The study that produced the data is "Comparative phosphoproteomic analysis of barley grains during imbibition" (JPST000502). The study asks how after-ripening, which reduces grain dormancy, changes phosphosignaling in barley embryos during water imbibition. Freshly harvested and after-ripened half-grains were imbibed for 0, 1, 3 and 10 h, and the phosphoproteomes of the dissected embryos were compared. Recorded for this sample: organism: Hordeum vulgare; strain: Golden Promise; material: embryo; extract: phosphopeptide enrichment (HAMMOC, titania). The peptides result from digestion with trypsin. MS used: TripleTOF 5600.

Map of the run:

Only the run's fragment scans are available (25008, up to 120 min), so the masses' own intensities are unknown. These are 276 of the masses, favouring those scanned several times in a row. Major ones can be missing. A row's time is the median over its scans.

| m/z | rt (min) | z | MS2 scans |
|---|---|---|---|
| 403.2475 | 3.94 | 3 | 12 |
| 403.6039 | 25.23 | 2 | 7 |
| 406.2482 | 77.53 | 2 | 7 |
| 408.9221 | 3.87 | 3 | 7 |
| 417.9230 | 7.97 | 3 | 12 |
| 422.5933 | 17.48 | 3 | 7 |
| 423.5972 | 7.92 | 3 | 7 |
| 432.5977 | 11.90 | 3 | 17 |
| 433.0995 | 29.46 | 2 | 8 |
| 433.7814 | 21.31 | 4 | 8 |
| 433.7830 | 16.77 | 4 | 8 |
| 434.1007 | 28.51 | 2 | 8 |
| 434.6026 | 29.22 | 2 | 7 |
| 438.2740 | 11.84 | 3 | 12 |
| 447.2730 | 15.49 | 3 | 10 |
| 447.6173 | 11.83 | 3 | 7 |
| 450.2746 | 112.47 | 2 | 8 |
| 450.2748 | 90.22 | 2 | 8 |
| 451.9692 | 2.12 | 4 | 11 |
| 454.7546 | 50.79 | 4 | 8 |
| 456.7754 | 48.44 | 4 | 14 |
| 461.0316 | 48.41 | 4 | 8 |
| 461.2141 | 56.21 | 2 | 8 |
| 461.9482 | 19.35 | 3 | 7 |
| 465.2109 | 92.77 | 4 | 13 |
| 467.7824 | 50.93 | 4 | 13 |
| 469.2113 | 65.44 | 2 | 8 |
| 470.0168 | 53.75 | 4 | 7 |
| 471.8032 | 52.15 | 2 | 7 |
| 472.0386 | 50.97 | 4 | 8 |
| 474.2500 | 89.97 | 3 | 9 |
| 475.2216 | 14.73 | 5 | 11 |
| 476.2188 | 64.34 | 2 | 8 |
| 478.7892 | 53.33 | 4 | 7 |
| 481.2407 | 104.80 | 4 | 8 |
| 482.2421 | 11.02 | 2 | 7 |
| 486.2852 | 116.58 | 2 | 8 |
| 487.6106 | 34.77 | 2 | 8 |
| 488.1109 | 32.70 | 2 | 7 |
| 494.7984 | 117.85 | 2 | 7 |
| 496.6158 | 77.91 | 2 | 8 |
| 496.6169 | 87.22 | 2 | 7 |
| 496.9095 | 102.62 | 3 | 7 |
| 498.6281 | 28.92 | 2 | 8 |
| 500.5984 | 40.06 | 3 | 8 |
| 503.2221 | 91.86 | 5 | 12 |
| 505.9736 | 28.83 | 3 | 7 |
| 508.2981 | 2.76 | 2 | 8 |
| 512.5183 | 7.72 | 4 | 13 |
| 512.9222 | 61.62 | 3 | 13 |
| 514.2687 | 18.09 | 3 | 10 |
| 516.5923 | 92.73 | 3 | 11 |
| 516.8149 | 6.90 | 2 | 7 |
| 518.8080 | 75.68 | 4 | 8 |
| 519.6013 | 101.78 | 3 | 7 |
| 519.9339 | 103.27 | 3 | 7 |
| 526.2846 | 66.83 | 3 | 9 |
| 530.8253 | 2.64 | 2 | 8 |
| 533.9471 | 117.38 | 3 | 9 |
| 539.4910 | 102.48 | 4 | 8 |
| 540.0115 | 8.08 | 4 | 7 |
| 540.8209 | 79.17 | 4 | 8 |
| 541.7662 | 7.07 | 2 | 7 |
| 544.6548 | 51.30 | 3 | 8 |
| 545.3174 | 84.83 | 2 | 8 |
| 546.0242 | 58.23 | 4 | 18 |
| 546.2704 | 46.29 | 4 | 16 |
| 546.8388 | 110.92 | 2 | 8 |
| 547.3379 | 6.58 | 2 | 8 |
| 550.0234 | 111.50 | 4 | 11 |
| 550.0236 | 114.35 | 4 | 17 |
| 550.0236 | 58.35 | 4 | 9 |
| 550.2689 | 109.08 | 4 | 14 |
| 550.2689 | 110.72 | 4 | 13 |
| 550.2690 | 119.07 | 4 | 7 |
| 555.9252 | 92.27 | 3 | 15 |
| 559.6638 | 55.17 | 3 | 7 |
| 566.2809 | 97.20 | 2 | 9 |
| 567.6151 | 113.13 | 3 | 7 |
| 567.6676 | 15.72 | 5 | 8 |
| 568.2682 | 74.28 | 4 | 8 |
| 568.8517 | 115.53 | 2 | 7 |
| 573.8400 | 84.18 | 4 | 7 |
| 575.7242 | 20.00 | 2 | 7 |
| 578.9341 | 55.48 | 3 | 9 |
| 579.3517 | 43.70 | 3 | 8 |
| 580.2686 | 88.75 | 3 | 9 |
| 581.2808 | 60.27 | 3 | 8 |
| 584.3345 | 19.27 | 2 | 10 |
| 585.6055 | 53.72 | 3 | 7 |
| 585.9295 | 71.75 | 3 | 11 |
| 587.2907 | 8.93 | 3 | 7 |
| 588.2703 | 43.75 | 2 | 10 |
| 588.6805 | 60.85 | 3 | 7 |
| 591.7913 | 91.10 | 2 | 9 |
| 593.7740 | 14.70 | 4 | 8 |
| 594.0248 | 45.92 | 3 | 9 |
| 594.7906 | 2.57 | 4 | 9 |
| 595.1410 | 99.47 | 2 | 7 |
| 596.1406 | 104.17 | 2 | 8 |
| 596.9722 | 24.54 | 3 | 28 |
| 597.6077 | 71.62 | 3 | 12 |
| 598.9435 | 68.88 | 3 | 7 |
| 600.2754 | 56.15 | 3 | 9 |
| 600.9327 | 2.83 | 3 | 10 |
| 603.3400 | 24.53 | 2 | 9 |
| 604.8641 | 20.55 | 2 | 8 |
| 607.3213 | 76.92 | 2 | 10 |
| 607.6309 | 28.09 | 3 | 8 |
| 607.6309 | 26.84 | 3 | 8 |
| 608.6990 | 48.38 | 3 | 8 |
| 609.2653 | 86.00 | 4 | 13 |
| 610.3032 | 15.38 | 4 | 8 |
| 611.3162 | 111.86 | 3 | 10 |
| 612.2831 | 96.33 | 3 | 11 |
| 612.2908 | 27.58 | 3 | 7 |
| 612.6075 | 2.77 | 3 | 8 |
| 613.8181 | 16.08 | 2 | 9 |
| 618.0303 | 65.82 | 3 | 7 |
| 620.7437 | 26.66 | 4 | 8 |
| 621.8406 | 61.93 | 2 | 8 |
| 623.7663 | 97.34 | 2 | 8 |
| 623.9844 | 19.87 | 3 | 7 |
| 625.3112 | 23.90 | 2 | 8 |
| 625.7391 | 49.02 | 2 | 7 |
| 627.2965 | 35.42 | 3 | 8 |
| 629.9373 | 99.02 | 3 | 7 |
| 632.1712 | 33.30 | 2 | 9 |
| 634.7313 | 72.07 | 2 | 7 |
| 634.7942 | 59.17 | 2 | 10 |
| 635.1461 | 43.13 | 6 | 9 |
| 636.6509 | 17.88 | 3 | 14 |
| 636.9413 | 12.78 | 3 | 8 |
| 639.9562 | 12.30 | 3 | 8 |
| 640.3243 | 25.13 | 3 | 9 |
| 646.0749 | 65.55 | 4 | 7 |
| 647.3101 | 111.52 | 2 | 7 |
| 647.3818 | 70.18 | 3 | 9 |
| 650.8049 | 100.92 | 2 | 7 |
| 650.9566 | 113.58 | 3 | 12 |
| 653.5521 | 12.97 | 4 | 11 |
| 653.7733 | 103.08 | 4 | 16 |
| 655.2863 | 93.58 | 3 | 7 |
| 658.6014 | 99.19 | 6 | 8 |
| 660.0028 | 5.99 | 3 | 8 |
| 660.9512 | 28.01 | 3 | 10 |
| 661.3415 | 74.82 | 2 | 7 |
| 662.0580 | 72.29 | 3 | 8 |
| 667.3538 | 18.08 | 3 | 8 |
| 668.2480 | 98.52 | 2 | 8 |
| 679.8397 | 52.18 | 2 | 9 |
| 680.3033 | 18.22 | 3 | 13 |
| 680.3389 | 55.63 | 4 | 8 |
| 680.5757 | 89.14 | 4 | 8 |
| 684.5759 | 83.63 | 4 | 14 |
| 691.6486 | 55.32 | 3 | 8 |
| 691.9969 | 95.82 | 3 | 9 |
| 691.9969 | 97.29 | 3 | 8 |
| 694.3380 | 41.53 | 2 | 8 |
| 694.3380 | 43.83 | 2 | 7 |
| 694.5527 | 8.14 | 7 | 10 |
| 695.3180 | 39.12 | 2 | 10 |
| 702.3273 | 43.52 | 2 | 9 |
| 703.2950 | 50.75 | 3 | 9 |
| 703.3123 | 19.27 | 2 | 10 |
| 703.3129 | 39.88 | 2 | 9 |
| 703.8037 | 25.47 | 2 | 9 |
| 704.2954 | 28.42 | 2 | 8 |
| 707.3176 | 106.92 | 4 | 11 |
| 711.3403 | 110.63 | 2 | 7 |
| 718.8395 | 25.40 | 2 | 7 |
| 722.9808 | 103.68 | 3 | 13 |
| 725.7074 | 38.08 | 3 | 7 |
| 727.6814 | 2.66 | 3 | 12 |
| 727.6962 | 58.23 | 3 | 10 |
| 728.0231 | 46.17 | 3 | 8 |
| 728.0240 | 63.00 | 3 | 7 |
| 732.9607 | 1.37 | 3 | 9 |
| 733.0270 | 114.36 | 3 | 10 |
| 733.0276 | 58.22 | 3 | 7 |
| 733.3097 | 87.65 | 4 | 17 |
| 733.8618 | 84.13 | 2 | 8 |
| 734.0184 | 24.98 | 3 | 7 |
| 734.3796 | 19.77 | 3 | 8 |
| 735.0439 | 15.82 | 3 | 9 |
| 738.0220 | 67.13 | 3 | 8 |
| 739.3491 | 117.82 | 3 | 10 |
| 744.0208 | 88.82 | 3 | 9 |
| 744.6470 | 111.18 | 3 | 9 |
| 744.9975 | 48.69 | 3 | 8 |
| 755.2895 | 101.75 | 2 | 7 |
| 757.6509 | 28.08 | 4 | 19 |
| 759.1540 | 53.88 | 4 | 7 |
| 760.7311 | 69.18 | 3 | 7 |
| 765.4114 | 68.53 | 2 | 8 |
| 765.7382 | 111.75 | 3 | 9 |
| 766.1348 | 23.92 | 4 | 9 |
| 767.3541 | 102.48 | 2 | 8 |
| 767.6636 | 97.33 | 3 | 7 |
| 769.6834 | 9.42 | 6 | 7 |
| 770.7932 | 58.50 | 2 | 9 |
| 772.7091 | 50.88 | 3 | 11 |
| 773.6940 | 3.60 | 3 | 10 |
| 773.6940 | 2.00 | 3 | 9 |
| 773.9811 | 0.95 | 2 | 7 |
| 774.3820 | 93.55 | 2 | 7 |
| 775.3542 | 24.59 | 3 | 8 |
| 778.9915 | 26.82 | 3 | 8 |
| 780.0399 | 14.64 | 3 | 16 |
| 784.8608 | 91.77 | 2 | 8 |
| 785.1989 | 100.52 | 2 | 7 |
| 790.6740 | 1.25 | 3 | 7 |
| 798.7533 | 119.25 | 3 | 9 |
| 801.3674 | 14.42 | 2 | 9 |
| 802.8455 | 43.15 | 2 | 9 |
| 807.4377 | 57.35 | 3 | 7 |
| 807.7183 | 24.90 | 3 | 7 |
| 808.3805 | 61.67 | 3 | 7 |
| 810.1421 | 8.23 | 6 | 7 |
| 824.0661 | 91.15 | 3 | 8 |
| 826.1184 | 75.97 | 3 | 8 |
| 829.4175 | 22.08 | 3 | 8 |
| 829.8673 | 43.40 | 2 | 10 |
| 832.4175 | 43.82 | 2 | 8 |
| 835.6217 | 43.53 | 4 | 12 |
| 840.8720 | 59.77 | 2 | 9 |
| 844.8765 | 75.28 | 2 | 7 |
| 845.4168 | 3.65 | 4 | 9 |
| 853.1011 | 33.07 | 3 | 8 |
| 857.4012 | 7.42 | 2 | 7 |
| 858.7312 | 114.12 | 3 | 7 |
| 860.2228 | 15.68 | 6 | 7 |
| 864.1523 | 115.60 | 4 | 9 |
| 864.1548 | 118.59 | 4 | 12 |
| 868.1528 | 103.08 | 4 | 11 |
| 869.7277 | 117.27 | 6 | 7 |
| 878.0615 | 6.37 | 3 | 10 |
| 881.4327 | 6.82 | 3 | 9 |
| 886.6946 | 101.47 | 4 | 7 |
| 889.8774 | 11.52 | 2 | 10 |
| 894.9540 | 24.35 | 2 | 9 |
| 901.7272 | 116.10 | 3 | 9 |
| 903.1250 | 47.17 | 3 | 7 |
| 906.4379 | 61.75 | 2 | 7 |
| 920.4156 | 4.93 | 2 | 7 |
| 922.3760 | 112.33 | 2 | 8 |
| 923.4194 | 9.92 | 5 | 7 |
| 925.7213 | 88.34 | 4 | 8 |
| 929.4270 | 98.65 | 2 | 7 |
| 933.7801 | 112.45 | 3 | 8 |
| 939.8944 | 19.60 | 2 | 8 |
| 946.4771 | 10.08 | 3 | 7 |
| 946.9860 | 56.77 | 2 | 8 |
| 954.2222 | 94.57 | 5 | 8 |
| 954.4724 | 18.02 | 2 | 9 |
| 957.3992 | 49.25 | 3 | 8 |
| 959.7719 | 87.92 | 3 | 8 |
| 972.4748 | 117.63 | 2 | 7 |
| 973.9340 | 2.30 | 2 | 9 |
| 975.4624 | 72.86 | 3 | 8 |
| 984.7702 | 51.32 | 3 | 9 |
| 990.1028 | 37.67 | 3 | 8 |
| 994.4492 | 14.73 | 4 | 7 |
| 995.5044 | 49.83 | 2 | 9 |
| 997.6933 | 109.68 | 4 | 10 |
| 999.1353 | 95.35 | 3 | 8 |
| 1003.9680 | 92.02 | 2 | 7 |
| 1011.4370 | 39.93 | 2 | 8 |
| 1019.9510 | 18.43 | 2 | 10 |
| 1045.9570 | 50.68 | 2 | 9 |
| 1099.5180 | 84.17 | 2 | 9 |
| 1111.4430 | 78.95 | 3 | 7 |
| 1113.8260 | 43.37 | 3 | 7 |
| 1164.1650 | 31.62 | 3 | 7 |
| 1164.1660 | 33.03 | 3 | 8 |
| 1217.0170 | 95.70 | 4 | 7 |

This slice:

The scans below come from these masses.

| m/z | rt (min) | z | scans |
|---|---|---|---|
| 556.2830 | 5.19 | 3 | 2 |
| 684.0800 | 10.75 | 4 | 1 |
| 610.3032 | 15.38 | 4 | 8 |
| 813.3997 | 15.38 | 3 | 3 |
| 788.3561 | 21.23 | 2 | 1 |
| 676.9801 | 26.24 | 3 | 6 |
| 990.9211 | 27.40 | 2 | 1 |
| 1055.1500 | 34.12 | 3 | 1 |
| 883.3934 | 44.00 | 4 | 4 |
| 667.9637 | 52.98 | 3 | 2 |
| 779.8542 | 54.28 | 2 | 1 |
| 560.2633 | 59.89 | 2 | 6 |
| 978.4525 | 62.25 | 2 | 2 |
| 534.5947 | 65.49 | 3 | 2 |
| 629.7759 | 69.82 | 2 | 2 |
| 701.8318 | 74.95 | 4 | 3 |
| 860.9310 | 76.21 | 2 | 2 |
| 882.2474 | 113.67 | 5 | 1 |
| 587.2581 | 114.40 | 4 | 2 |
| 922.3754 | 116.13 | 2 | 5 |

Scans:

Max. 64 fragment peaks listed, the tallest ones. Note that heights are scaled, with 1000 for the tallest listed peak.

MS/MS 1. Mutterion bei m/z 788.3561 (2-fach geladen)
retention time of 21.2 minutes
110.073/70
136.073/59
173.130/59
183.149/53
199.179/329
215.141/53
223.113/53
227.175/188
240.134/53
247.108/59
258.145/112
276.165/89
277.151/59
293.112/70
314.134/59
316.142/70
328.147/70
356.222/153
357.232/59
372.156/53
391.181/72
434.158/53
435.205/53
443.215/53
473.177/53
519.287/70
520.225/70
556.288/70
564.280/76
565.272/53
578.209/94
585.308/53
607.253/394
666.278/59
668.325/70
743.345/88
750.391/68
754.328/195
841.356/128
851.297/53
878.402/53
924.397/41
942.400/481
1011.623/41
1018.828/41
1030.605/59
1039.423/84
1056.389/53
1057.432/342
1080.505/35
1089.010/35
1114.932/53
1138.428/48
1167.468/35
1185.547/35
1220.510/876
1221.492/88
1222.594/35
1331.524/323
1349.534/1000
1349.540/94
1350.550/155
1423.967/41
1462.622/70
Proposed sequence: IIEYDTSFSEDEK - 99%
Annotated peaks:
- imm. Y, 136.073
- a2, 199.179
- b2, 227.175
- y2-H2O, 258.145
- int(EY), 293.112
- b3, 356.222
- y3, 391.181
- b4, 519.287
- y4, 520.225
- y5, 607.253
- y11-H2O++, 666.278
- y6, 754.328
- y7, 841.356
- y8-H2O, 924.397
- y8, 942.400
- y9-H2O, 1039.423
- y9, 1057.432
- b10, 1185.547
- y10, 1220.510
- y11-H2O, 1331.524
- y11, 1349.540
- y11 isotope, 1350.550
- y12, 1462.622

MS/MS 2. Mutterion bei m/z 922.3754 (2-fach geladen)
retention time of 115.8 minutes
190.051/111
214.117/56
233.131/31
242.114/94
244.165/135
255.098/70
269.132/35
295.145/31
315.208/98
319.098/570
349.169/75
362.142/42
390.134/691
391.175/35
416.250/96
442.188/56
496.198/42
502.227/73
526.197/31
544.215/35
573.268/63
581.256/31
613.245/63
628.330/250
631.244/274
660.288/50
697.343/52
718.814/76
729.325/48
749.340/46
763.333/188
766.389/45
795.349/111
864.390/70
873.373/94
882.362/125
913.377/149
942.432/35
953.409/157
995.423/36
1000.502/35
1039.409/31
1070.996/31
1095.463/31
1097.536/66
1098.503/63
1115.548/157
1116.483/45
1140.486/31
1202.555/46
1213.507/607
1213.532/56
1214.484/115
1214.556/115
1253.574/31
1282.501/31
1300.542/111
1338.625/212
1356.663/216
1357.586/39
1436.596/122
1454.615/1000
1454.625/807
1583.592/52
Proposed sequence: [Acetyl]-M[Oxidation]EAPGSPYASS[Phospho]PDTAPK - 95%
Annotated peaks:
- b1, 190.051
- int(PGS), 242.114
- y2, 244.165
- b2-CH4SO, 255.098
- y3, 315.208
- b2, 319.098
- a3, 362.142
- b3, 390.134
- y4, 416.250
- int(PGSPY), 502.227
- b5-H2O, 526.197
- b5, 544.215
- int(PGSPYA), 573.268
- y6, 628.330
- b6, 631.244
- y7-H3PO4, 697.343
- y14-H2O++, 718.814
- y15++, 763.333
- p-H3PO4++, 873.373
- y8, 882.362
- p-H2O++, 913.377
- y9, 953.409
- y11-H3PO4, 1115.548
- y10, 1116.483
- y12-H3PO4, 1202.555
- y11, 1213.507
- y12, 1300.542
- y14-H3PO4, 1356.663
- y13, 1357.586
- y14-H2O, 1436.596
- y14, 1454.625

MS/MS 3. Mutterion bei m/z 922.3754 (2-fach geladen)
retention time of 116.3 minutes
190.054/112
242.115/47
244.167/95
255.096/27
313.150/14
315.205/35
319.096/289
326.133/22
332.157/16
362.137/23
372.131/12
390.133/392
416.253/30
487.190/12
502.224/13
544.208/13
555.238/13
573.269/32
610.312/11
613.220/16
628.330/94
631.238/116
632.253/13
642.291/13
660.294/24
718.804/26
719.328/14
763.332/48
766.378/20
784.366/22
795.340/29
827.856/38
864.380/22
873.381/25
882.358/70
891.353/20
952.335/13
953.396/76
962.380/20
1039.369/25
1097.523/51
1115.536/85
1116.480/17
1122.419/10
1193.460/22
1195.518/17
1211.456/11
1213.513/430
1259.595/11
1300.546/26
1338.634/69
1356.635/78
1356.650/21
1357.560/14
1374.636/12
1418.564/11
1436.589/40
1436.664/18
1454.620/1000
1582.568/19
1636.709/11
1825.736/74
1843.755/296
The same precursor as scan 2. Shared peaks include that scan's y8, y9, y10, y11, y12, y13, y14 and y15++.
Proposed sequence: [Acetyl]-M[Oxidation]EAPGSPYASS[Phospho]PDTAPK - 95%
Annotated peaks:
- b1, 190.054
- int(PGS), 242.115
- y2, 244.167
- b2-CH4SO, 255.096
- int(APGS), 313.150
- y3, 315.205
- b2, 319.096
- b3-CH4SO, 326.133
- a3, 362.137
- b3, 390.133
- y4, 416.253
- b4, 487.190
- b5, 544.208
- int(PGSPYA), 573.269
- y6-H2O, 610.312
- b6-H2O, 613.220
- y6, 628.330
- b6, 631.238
- y14-H2O++, 718.804
- y15++, 763.332
- y7, 795.340
- y16++, 827.856
- p-H3PO4++, 873.381
- y8, 882.358
- b8, 891.353
- y9, 953.396
- b9, 962.380
- y11-H3PO4, 1115.536
- y10, 1116.480
- y11-H2O, 1195.518
- y11, 1213.513
- y13-H3PO4, 1259.595
- y12, 1300.546
- y14-H3PO4, 1356.650
- y13, 1357.560
- y14-H2O, 1436.589
- y14, 1454.620
- b15-H2O, 1582.568
- y16-H2O, 1636.709
- p, 1843.755

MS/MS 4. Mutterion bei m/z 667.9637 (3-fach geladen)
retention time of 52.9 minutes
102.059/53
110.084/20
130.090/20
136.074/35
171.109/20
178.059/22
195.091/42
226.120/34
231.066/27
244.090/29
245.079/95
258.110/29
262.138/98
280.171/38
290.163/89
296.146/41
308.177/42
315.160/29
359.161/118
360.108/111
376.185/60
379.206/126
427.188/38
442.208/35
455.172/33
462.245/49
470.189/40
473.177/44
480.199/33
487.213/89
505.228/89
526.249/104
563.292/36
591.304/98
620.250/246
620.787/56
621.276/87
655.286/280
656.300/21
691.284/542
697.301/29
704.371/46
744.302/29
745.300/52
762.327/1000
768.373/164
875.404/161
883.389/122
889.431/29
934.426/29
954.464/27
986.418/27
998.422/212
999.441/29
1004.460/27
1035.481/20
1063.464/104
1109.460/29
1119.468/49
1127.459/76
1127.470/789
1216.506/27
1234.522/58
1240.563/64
Proposed sequence: HGLAM[Oxidation]EIDDEIAADENDK - 99%
Annotated peaks:
- b2, 195.091
- int(DE), 245.079
- int(AAD), 258.110
- y2, 262.138
- b3-H2O, 290.163
- b3, 308.177
- y3-NH3, 359.161
- int(DDE), 360.108
- y3, 376.185
- b4, 379.206
- b8++, 442.208
- b5-CH4SO, 462.245
- y4-H2O, 487.213
- y4, 505.228
- b5, 526.249
- y5, 620.250
- b11++, 620.787
- b6, 655.286
- b12++, 656.300
- y6, 691.284
- b7-CH4SO, 704.371
- y7-H2O, 744.302
- y7-NH3, 745.300
- y7, 762.327
- b7, 768.373
- y8, 875.404
- b8, 883.389
- b9-CH4SO, 934.426
- b9, 998.422
- y9, 1004.460
- b10-H2O, 1109.460
- y10, 1119.468
- b10, 1127.470
- y11-H2O, 1216.506
- y11, 1234.522
- b11, 1240.563

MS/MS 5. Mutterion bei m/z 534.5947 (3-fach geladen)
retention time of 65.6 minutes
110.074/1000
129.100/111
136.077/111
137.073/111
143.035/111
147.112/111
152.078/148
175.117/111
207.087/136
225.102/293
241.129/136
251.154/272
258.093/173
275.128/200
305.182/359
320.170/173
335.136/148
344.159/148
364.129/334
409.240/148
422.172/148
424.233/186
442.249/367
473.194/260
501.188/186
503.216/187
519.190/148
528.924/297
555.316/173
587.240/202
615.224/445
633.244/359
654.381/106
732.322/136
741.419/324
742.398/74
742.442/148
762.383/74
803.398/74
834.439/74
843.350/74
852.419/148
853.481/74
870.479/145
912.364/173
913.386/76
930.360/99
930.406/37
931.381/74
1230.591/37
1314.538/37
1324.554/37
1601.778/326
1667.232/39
Proposed sequence: EDHHNVESVLHSAK - 99%
Annotated peaks:
- y1-H2O, 129.100
- y1, 147.112
- y3, 305.182
- b3-H2O, 364.129
- b7-H2O++, 422.172
- y4-H2O, 424.233
- y4, 442.249
- b4-H2O, 501.188
- b4, 519.190
- p-NH3+++, 528.924
- y5, 555.316
- b5-H2O, 615.224
- b5, 633.244
- y6, 654.381
- y7, 741.419
- b7-H2O, 843.350
- y8, 870.479
- b8-H2O, 930.360

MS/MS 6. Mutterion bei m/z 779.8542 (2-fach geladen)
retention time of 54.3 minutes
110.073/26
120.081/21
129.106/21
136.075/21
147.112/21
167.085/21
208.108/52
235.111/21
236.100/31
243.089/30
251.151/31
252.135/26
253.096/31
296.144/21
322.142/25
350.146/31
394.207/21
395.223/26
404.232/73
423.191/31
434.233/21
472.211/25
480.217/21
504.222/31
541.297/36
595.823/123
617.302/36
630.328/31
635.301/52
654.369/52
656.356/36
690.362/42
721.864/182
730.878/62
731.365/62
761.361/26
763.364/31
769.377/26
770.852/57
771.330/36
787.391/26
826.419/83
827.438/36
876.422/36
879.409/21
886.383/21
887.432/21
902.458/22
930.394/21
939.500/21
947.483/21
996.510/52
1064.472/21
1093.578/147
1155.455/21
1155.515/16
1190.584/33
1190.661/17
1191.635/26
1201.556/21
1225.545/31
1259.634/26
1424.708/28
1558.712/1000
Proposed sequence: GGSS[Phospho]PPGIGDIHWAK - 95%
Annotated peaks:
- imm. H, 110.073
- y1, 147.112
- int(PPG), 252.135
- y3, 404.232
- y4, 541.297
- y11++, 595.823
- y12-H3PO4++, 630.328
- y5, 654.369
- p-H3PO4++, 730.878
- p-H2O++, 770.852
- p-NH3++, 771.330
- y7, 826.419
- y8, 939.500
- y9, 996.510
- y10, 1093.578
- y12-H3PO4, 1259.634
- p, 1558.712

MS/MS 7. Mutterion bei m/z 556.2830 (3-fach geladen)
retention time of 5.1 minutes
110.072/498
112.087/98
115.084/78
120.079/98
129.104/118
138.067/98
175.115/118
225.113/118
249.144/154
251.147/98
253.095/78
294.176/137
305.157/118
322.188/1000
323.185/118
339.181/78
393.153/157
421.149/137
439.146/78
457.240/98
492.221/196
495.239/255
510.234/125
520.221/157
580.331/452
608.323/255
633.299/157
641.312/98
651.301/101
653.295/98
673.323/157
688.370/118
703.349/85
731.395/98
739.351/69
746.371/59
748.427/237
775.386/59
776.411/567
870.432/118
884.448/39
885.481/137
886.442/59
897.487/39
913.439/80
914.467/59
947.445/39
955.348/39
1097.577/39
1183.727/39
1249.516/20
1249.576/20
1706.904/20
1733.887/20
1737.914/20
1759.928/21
Proposed sequence: unassigned

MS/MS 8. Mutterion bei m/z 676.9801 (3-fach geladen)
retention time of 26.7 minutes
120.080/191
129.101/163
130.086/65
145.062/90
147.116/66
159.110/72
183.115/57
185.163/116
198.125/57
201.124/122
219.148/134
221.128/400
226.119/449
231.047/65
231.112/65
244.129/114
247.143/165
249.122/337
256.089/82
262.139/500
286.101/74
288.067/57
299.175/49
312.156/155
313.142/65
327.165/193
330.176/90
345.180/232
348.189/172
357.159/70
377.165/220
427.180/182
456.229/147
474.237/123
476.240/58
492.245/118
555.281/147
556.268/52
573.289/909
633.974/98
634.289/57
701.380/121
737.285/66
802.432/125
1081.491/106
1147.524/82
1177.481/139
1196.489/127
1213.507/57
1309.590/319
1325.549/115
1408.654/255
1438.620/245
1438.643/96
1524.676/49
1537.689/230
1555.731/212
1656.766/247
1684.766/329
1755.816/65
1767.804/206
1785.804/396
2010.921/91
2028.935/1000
Proposed sequence: GSVTFVIDC[Glutathione]TKPVDDK - 90%
Annotated peaks:
- imm. F, 120.080
- y1-H2O, 129.101
- y1-NH3, 130.086
- b2, 145.062
- int(VT-H2O), 183.115
- int(VT), 201.124
- int(FV-CO), 219.148
- int(TF-CO), 221.128
- b3-H2O, 226.119
- int(TF-H2O), 231.112
- b3, 244.129
- int(FV), 247.143
- int(TF), 249.122
- y2, 262.139
- int(PVD), 312.156
- b4-H2O, 327.165
- b4, 345.180
- y3, 377.165
- int(PVDD), 427.180
- b5-H2O, 474.237
- y4, 476.240
- b5, 492.245
- y5-H2O, 555.281
- y5-NH3, 556.268
- y5, 573.289
- y6, 701.380
- y7, 802.432
- y9, 1325.549
- y10, 1438.620
- b11-H2O, 1438.643
- y11, 1537.689
- y12, 1684.766
- b14, 1767.804
- y13, 1785.804
- p, 2028.935

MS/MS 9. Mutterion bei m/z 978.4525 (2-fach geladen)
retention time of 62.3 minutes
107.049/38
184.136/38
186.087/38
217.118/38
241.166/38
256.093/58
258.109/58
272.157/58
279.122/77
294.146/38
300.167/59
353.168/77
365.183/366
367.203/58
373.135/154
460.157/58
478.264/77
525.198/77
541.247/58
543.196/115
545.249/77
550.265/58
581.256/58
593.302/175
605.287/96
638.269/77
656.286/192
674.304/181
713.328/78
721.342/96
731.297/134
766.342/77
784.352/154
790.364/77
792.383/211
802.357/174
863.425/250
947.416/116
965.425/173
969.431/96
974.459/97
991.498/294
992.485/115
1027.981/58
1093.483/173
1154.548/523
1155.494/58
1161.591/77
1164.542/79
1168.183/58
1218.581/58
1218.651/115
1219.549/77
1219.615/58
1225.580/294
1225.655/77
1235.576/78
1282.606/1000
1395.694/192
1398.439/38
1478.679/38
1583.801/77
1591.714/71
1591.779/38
Proposed sequence: DAADSTLGAYQAAQDIAM[Oxidation]K - 99%
Annotated peaks:
- b3, 258.109
- y2, 294.146
- y3, 365.183
- b4, 373.135
- y4, 478.264
- b6-H2O, 543.196
- y5, 593.302
- b7-H2O, 656.286
- b7, 674.304
- y6, 721.342
- b9-H2O, 784.352
- y7, 792.383
- b9, 802.357
- y8, 863.425
- b10-H2O, 947.416
- b10, 965.425
- p-H2O++, 969.431
- y9-NH3, 974.459
- y9, 991.498
- b11, 1093.483
- y10, 1154.548
- y11-CH4SO, 1161.591
- y11, 1225.580
- b13, 1235.576
- y12, 1282.606
- y13, 1395.694
- y15, 1583.801
- b16, 1591.714

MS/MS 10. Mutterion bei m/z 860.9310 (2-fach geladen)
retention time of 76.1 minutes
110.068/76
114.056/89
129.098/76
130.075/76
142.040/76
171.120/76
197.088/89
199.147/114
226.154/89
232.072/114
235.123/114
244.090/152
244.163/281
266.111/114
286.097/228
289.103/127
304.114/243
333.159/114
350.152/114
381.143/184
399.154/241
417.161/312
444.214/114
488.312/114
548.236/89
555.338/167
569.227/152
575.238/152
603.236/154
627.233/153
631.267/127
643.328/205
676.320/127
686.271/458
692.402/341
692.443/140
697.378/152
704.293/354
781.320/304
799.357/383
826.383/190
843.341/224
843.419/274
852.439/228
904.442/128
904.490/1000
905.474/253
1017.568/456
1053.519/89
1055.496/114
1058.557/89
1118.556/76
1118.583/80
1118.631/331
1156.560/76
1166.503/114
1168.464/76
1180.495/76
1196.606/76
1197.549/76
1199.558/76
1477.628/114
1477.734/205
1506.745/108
Proposed sequence: [Acetyl]-ATSDWTLPDHPTLPK - 99%
Annotated peaks:
- b1, 114.056
- b2-H2O, 197.088
- y2-H2O, 226.154
- y2, 244.163
- int(TSD), 304.114
- b4-H2O, 399.154
- b4, 417.161
- b5, 603.236
- b6-H2O, 686.271
- y6, 692.402
- b6, 704.293
- b7-H2O, 799.357
- y8, 904.490
- y9, 1017.568
- y10, 1118.631
- b10, 1166.503
- y13, 1506.745

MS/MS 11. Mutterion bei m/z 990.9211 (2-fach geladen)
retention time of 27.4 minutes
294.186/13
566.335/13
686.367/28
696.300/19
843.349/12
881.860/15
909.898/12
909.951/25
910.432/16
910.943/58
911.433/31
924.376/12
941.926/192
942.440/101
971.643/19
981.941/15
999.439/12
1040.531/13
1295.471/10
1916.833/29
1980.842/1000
Proposed sequence: AFPRVDS[Phospho]EGVM[Oxidation]C[Carbamidomethyl]GANFK - 90%
Annotated peaks:
- y2, 294.186
- b6, 686.367
- y6, 696.300
- y7, 843.349
- y15++, 881.860
- p-H3PO4++, 941.926
- y9, 999.439
- b10-H3PO4, 1040.531
- y11, 1295.471
- p, 1980.842

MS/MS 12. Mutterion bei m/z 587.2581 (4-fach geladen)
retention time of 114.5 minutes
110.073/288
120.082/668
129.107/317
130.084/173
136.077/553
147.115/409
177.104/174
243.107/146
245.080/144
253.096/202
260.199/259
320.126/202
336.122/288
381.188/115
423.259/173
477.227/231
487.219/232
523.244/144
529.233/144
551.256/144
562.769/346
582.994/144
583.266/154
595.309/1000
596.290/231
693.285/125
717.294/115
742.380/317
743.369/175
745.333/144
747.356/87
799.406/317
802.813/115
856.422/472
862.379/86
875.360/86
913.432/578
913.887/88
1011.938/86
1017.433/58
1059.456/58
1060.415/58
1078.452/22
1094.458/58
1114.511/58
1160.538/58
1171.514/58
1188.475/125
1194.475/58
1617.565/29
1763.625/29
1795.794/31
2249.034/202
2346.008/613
Proposed sequence: KPSGGS[Phospho]HGGKDESEGGGFGDYLK - 60%; or KPS[Phospho]GGSHGGKDESEGGGFGDYLK - 35%
Annotated peaks (first sequence):
- imm. H, 110.073
- imm. F, 120.082
- y1-NH3, 130.084
- imm. Y, 136.077
- y1, 147.115
- int(DE), 245.080
- y2, 260.199
- int(FGD), 320.126
- int(GDY), 336.122
- y3, 423.259
- b10++, 487.219
- p-H3PO4++++, 562.769
- p-NH3++++, 582.994
- y5, 595.309
- b14++, 717.294
- y6, 742.380
- b9-H3PO4, 747.356
- y7, 799.406
- b17++, 802.813
- y8, 856.422
- y9, 913.432
- y21-H3PO4++, 1011.938
- y20++, 1017.433
- p, 2346.008

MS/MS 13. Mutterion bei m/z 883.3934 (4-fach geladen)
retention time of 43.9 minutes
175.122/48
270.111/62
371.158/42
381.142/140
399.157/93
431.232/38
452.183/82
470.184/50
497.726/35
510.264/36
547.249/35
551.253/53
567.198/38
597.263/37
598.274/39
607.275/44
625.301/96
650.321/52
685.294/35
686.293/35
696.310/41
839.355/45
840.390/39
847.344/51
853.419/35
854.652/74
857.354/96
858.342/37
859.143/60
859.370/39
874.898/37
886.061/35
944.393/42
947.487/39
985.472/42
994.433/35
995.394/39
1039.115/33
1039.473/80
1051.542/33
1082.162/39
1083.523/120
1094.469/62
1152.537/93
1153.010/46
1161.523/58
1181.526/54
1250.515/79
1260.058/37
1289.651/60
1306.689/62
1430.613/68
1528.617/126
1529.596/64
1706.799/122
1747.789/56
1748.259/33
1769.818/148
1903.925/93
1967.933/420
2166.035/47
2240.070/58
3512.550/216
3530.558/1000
Proposed sequence: QGTEADTATHVSS[Phospho]PTPTSNM[Oxidation]DNAGSYAEAVLRR - 80%; or QGTEADTATHVS[Phospho]SPTPTSNM[Oxidation]DNAGSYAEAVLRR - 5%
Annotated peaks (first sequence):
- y1, 175.122
- b3-NH3, 270.111
- b4-NH3, 399.157
- b5-NH3, 470.184
- b11-H2O++, 547.249
- y23+++, 840.390
- b9-H2O, 857.354
- b9-NH3, 858.342
- y24+++, 886.061
- b10-H2O, 994.433
- b10-NH3, 995.394
- y29+++, 1039.115
- y30+++, 1082.162
- y20++, 1083.523
- b11-NH3, 1094.469
- y22-H3PO4++, 1161.523
- b12-NH3, 1181.526
- y23++, 1260.058
- y12-NH3, 1289.651
- y12, 1306.689
- y16, 1769.818
- y18-CH4SO, 1903.925
- y18, 1967.933
- y20, 2166.035
- p, 3530.558

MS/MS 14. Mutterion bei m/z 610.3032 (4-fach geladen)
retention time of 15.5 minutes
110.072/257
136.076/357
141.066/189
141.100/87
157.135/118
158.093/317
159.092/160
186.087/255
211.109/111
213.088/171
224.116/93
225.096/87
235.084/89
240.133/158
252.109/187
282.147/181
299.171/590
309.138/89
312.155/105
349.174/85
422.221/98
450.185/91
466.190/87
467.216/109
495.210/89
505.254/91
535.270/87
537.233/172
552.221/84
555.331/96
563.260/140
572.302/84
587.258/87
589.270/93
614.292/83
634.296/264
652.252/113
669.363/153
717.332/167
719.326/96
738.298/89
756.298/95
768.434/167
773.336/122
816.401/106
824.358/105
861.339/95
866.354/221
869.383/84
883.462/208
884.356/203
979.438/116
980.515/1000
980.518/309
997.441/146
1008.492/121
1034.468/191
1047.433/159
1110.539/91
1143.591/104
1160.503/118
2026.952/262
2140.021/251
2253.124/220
Proposed sequence: NAIIWGNHSSSQYPDVNHATVK - 90%
Annotated peaks:
- imm. H, 110.072
- imm. Y, 136.076
- a2, 158.093
- imm. W, 159.092
- b2, 186.087
- int(PD), 213.088
- int(NH-CO), 224.116
- int(NH), 252.109
- b3-NH3, 282.147
- b3, 299.171
- int(PDV), 312.155
- int(SSQY), 466.190
- int(WGNH), 495.210
- y5, 555.331
- int(PDVNH), 563.260
- y10++, 572.302
- y17+++, 614.292
- int(PDVNHA), 634.296
- y6, 669.363
- y7, 768.434
- y8, 883.462
- y9, 980.515
- y10, 1143.591
- y18, 2026.952
- y19, 2140.021
- y20, 2253.124

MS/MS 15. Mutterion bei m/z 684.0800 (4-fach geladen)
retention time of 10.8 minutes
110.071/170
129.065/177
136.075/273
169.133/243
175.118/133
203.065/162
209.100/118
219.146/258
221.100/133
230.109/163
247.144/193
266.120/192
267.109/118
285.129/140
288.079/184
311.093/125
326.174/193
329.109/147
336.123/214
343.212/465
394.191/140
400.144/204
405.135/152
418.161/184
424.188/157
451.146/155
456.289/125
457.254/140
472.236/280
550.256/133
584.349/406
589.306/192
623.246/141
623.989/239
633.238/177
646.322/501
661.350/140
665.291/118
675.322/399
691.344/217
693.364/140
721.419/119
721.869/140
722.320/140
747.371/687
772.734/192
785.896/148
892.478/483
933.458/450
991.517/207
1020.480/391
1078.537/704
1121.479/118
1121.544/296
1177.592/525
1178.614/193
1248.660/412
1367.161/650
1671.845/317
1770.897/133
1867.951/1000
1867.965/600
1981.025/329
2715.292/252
Proposed sequence: AGSSDDGYLPVTGAGHAVGEGGGHQLPAR - 99%
Annotated peaks:
- imm. H, 110.071
- b2, 129.065
- imm. Y, 136.075
- y1, 175.118
- int(SD), 203.065
- y3, 343.212
- b5-H2O, 400.144
- b5, 418.161
- int(DDGY), 451.146
- y4, 456.289
- y5, 584.349
- y12++, 589.306
- y14++, 693.364
- y6, 721.419
- y15++, 721.869
- y24+++, 772.734
- y17++, 785.896
- y9, 892.478
- y11, 1078.537
- y12, 1177.592
- y13, 1248.660
- p++, 1367.161
- y18, 1671.845
- y19, 1770.897
- y20, 1867.951
- y21, 1981.025
Looks chimeric with: VFTSWTGGGAAASR [z=2] - b2 247.144, y8 646.322, y9 747.371, y10 933.458, y11 1020.480

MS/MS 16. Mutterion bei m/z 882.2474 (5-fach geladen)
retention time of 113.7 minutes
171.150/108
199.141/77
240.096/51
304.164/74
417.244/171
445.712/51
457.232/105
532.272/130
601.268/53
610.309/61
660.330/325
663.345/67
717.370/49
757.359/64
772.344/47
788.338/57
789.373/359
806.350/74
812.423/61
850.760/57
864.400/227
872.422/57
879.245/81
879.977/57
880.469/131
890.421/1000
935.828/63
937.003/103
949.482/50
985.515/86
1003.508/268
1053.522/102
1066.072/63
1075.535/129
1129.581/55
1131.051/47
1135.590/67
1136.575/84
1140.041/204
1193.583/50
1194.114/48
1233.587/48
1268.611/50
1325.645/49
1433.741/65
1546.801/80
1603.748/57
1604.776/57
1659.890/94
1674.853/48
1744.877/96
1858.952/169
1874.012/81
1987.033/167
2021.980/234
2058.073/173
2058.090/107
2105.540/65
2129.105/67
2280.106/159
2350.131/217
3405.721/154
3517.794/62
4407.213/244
Proposed sequence: VVEEVANAHGGRVDILVNNAAEQYVRPC[Carbamidomethyl]ITEITEQDLER - 99%
Annotated peaks:
- a2, 171.150
- b2, 199.141
- y2, 304.164
- y3, 417.244
- y7++, 445.712
- b4, 457.232
- y4, 532.272
- int(PC[Carbamidomethyl]ITE), 601.268
- b12++, 610.309
- y5, 660.330
- b14++, 717.370
- y6-NH3, 772.344
- y6, 789.373
- b8, 812.423
- y7-H2O, 872.422
- b17++, 879.977
- y7, 890.421
- b18++, 937.003
- b9, 949.482
- b19-NH3++, 985.515
- y8, 1003.508
- y17++, 1075.535
- b22++, 1129.581
- y18-H2O++, 1131.051
- b31+++, 1135.590
- y18++, 1140.041
- y10, 1233.587
- b14, 1433.741
- b15, 1546.801
- y13, 1603.748
- b16, 1659.890
- y15, 1858.952
- b19, 1987.033
- y16, 2021.980
- b20, 2058.073
- b21, 2129.105
- y19, 2350.131
- b32, 3517.794
- p, 4407.213

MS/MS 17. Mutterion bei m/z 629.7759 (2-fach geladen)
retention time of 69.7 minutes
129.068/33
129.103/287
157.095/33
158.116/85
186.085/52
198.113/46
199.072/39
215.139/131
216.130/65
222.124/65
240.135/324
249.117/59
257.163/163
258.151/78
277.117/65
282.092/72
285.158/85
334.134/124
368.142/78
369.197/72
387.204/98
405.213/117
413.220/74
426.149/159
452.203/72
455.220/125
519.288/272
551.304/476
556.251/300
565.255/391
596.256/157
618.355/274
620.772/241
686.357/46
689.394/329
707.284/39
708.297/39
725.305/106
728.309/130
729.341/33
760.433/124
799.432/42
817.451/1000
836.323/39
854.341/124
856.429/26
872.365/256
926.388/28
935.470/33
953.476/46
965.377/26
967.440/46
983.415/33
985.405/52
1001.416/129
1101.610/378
Proposed sequence: EKFEGLC[Glutathione]K - 90%
Annotated peaks:
- y1-H2O, 129.103
- b2-H2O, 240.135
- b3-H2O, 387.204
- b3, 405.213
- y7-H2O++, 556.251
- y7++, 565.255
- p-H2O++, 620.772
- b6-H2O, 686.357
- y4-H2O, 707.284
- y4, 725.305
- y5-H2O, 836.323
- y5, 854.341
- y6-H2O, 983.415
- y6, 1001.416

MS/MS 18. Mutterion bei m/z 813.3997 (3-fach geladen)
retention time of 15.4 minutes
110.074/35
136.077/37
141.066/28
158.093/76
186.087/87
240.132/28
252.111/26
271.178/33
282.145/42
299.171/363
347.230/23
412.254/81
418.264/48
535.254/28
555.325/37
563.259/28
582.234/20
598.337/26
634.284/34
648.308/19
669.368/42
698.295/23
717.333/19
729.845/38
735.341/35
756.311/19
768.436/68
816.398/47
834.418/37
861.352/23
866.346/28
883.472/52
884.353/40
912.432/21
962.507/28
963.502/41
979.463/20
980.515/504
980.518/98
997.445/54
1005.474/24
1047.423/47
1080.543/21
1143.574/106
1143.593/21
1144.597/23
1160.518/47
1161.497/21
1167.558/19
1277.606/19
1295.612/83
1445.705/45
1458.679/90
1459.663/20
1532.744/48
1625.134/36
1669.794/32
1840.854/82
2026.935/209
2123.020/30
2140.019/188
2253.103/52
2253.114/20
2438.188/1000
The same neutral mass as scan 14, at another charge and at about the same time. Shared peaks include that scan's y6, y7, y8, y9, y10, y18, y19 and y20.
Proposed sequence: NAIIWGNHSSSQYPDVNHATVK - 99%
Annotated peaks:
- imm. H, 110.074
- imm. Y, 136.077
- a2, 158.093
- b2, 186.087
- int(NH), 252.111
- a3, 271.178
- b3-NH3, 282.145
- b3, 299.171
- y3, 347.230
- b4, 412.254
- y4, 418.264
- y5, 555.325
- int(PDVNH), 563.259
- b5, 598.337
- b12++, 648.308
- y6, 669.368
- b13++, 729.845
- y7, 768.436
- y8, 883.472
- y9-H2O, 962.507
- y9, 980.515
- y10, 1143.574
- b11, 1167.558
- b12-H2O, 1277.606
- b12, 1295.612
- y13, 1445.705
- b13, 1458.679
- y14, 1532.744
- y15, 1669.794
- y17, 1840.854
- y18, 2026.935
- y19, 2140.019
- y20, 2253.103
- p, 2438.188

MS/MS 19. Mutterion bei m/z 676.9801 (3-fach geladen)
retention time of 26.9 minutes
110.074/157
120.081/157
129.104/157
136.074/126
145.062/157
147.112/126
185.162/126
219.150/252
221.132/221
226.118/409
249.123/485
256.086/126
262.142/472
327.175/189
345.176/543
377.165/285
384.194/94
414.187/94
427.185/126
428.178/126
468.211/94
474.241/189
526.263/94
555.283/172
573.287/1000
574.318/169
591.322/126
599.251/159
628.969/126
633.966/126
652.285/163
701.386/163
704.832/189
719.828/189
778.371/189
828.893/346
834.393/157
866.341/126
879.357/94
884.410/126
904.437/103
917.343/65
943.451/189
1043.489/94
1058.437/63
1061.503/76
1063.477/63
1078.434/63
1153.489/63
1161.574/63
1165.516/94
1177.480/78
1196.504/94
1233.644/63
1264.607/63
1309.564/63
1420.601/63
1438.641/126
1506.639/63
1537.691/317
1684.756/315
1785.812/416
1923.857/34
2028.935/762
The same precursor as scan 8 and at about the same time. Recurring here: scan 8's y2, y3, y5, y6, y10, y11, y12 and y13.
Proposed sequence: GSVTFVIDC[Glutathione]TKPVDDK - 85%
Annotated peaks:
- imm. F, 120.081
- y1-H2O, 129.104
- b2, 145.062
- y1, 147.112
- b3-H2O, 226.118
- int(TF), 249.123
- y2, 262.142
- b4, 345.176
- y3, 377.165
- int(PVDD), 427.185
- b5-H2O, 474.241
- y5-H2O, 555.283
- y5, 573.287
- b6, 591.322
- y14+++, 628.969
- y6, 701.386
- b11-H2O++, 719.828
- b14++, 884.410
- y10-H2O, 1420.601
- y10, 1438.641
- y11, 1537.691
- y12, 1684.756
- y13, 1785.812
- p, 2028.935

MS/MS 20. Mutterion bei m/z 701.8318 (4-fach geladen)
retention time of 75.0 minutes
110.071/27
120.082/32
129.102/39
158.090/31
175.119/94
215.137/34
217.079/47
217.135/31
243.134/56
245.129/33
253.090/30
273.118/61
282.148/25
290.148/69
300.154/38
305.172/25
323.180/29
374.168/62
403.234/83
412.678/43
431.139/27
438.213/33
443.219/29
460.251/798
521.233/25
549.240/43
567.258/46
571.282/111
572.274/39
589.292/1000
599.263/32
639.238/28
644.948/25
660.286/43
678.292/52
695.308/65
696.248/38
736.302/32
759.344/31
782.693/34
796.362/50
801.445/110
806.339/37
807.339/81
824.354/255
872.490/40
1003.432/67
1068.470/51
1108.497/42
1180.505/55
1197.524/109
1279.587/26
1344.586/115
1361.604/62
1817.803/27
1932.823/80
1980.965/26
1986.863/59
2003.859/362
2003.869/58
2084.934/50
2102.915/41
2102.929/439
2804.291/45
Proposed sequence: KGHDEQEPFEFKTDEDAVIEGLDR - 99%
Annotated peaks:
- imm. H, 110.071
- imm. F, 120.082
- y1-NH3, 158.090
- y1, 175.119
- int(IE-CO), 215.137
- int(PF-CO), 217.135
- int(IE), 243.134
- int(PF), 245.129
- y2-NH3, 273.118
- y2, 290.148
- int(IEG), 300.154
- b3-H2O, 305.172
- b3, 323.180
- y3, 403.234
- b7++, 412.678
- int(DEDA), 431.139
- b4, 438.213
- y4-NH3, 443.219
- y4, 460.251
- b5-H2O, 549.240
- b5, 567.258
- y5-H2O, 571.282
- y5-NH3, 572.274
- y5, 589.292
- b10++, 599.263
- b16+++, 644.948
- b6-NH3, 678.292
- b6, 695.308
- a7, 796.362
- y7, 801.445
- b7-H2O, 806.339
- b7-NH3, 807.339
- b7, 824.354
- y8, 872.490
- b9, 1068.470
- b19++, 1108.497
- b10-NH3, 1180.505
- b10, 1197.524
- b11, 1344.586
- b15, 1817.803
- b16, 1932.823
- y17, 1980.965
- b17-NH3, 1986.863
- b17, 2003.859
- b18-H2O, 2084.934
- b18, 2102.929
- p, 2804.291

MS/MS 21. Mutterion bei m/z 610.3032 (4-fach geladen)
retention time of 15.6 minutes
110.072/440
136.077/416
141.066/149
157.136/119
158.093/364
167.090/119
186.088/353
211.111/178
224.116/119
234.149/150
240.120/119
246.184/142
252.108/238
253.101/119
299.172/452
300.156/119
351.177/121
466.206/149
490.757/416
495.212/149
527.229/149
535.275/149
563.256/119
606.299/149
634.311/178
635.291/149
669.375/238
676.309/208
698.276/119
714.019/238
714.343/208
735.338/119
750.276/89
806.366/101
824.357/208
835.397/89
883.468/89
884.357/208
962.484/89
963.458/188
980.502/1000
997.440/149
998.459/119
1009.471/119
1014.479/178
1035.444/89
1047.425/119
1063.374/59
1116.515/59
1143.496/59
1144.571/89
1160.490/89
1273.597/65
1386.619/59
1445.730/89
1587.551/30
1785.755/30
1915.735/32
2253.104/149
Same precursor as scan 14 and at about the same time. Shared peaks include scan 14's b2, b3, y6, y8, y9 and y20.
Proposed sequence: NAIIWGNHSSSQYPDVNHATVK - 90%
Annotated peaks:
- imm. H, 110.072
- imm. Y, 136.077
- a2, 158.093
- b2, 186.088
- int(NH-CO), 224.116
- y2, 246.184
- int(NH), 252.108
- b3, 299.172
- int(VNH), 351.177
- int(DVNH), 466.206
- y9++, 490.757
- int(WGNH), 495.212
- int(PDVNH), 563.256
- y6, 669.375
- y18+++, 676.309
- y19+++, 714.019
- y13-H2O++, 714.343
- y15++, 835.397
- y8, 883.468
- y9, 980.502
- y13, 1445.730
- y20, 2253.104

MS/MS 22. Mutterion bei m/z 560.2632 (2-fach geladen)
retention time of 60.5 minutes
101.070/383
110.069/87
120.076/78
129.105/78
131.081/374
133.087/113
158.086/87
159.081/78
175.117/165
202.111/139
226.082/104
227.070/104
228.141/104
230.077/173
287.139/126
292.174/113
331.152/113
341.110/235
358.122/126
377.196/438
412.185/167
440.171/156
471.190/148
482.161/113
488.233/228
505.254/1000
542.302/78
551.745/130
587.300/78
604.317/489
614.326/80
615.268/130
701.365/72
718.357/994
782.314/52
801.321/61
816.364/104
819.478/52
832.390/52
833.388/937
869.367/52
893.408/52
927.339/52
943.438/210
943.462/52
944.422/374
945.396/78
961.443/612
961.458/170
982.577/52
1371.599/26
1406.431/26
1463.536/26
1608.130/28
Proposed sequence: SAQDNVQCVR - 99%
Annotated peaks:
- imm. Q, 101.070
- a2, 131.081
- y1, 175.117
- int(DN), 230.077
- b3, 287.139
- y3, 377.196
- y4-NH3, 488.233
- y4, 505.254
- p-NH3++, 551.745
- y5-NH3, 587.300
- y5, 604.317
- b6, 615.268
- y6, 718.357
- y7-NH3, 816.364
- y7, 833.388
- y8-H2O, 943.438
- y8-NH3, 944.422
- b9, 945.396
- y8, 961.458

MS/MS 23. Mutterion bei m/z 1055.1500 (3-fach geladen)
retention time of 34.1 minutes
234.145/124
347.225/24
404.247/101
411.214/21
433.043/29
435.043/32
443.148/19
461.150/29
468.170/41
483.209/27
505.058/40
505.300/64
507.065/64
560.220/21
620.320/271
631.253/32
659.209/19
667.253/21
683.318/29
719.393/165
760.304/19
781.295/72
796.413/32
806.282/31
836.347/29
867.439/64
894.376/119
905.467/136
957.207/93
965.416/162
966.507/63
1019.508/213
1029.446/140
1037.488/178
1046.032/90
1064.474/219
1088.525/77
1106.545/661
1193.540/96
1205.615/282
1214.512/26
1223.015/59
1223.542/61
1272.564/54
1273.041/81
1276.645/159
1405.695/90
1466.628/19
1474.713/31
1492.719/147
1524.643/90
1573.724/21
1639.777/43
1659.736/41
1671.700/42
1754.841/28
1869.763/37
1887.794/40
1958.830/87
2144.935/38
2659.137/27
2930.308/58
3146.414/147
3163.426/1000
Proposed sequence: RQGS[Phospho]SANLAVEDTDFSEAVSNWVDTGISK - 60%; or RQGSS[Phospho]ANLAVEDTDFSEAVSNWVDTGISK - 35%
Annotated peaks (first sequence):
- y2, 234.145
- y3, 347.225
- y4, 404.247
- b4-H3PO4, 411.214
- int(EDTD), 461.150
- b9++, 483.209
- y5, 505.300
- y6, 620.320
- b6, 667.253
- b7-H3PO4, 683.318
- y7, 719.393
- b7, 781.295
- b8-H3PO4, 796.413
- b15++, 836.347
- b9-H3PO4, 867.439
- b8, 894.376
- y8, 905.467
- b9, 965.416
- b10-H3PO4, 966.507
- y9, 1019.508
- b19++, 1029.446
- b10, 1064.474
- y10-H2O, 1088.525
- y10, 1106.545
- b11, 1193.540
- y11, 1205.615
- b22-NH3++, 1214.512
- b22++, 1223.015
- b23++, 1272.564
- y12, 1276.645
- y13, 1405.695
- y14-H2O, 1474.713
- y14, 1492.719
- b14, 1524.643
- b15-H3PO4, 1573.724
- y15, 1639.777
- b15, 1671.700
- y16, 1754.841
- b17-H2O, 1869.763
- b17, 1887.794
- b18, 1958.830
- b20, 2144.935
- b24, 2659.137
- b27, 2930.308
- p, 3163.426

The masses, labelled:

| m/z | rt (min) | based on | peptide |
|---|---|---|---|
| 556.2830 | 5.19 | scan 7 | unknown |
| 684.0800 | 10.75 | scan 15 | AGSSDDGYLPVTGAGHAVGEGGGHQLPAR |
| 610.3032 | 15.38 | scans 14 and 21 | NAIIWGNHSSSQYPDVNHATVK |
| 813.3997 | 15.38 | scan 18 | NAIIWGNHSSSQYPDVNHATVK |
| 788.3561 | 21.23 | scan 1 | IIEYDTSFSEDEK |
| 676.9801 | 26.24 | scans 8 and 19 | GSVTFVIDC[Glutathione]TKPVDDK |
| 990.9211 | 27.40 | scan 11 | AFPRVDS[Phospho]EGVM[Oxidation]C[Carbamidomethyl]GANFK |
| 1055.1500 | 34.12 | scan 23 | RQGS[Phospho]SANLAVEDTDFSEAVSNWVDTGISK (site uncertain) |
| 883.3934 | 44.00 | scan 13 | QGTEADTATHVSS[Phospho]PTPTSNM[Oxidation]DNAGSYAEAVLRR (site uncertain) |
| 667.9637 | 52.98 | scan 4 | HGLAM[Oxidation]EIDDEIAADENDK |
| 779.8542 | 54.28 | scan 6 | GGSS[Phospho]PPGIGDIHWAK |
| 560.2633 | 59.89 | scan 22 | SAQDNVQCVR |
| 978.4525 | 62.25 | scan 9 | DAADSTLGAYQAAQDIAM[Oxidation]K |
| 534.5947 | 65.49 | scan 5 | EDHHNVESVLHSAK |
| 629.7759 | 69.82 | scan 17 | EKFEGLC[Glutathione]K |
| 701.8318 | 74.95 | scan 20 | KGHDEQEPFEFKTDEDAVIEGLDR |
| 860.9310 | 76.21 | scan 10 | [Acetyl]-ATSDWTLPDHPTLPK |
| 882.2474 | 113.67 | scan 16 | VVEEVANAHGGRVDILVNNAAEQYVRPC[Carbamidomethyl]ITEITEQDLER |
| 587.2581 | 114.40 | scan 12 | KPSGGS[Phospho]HGGKDESEGGGFGDYLK (site uncertain) |
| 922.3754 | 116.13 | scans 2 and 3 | [Acetyl]-M[Oxidation]EAPGSPYASS[Phospho]PDTAPK |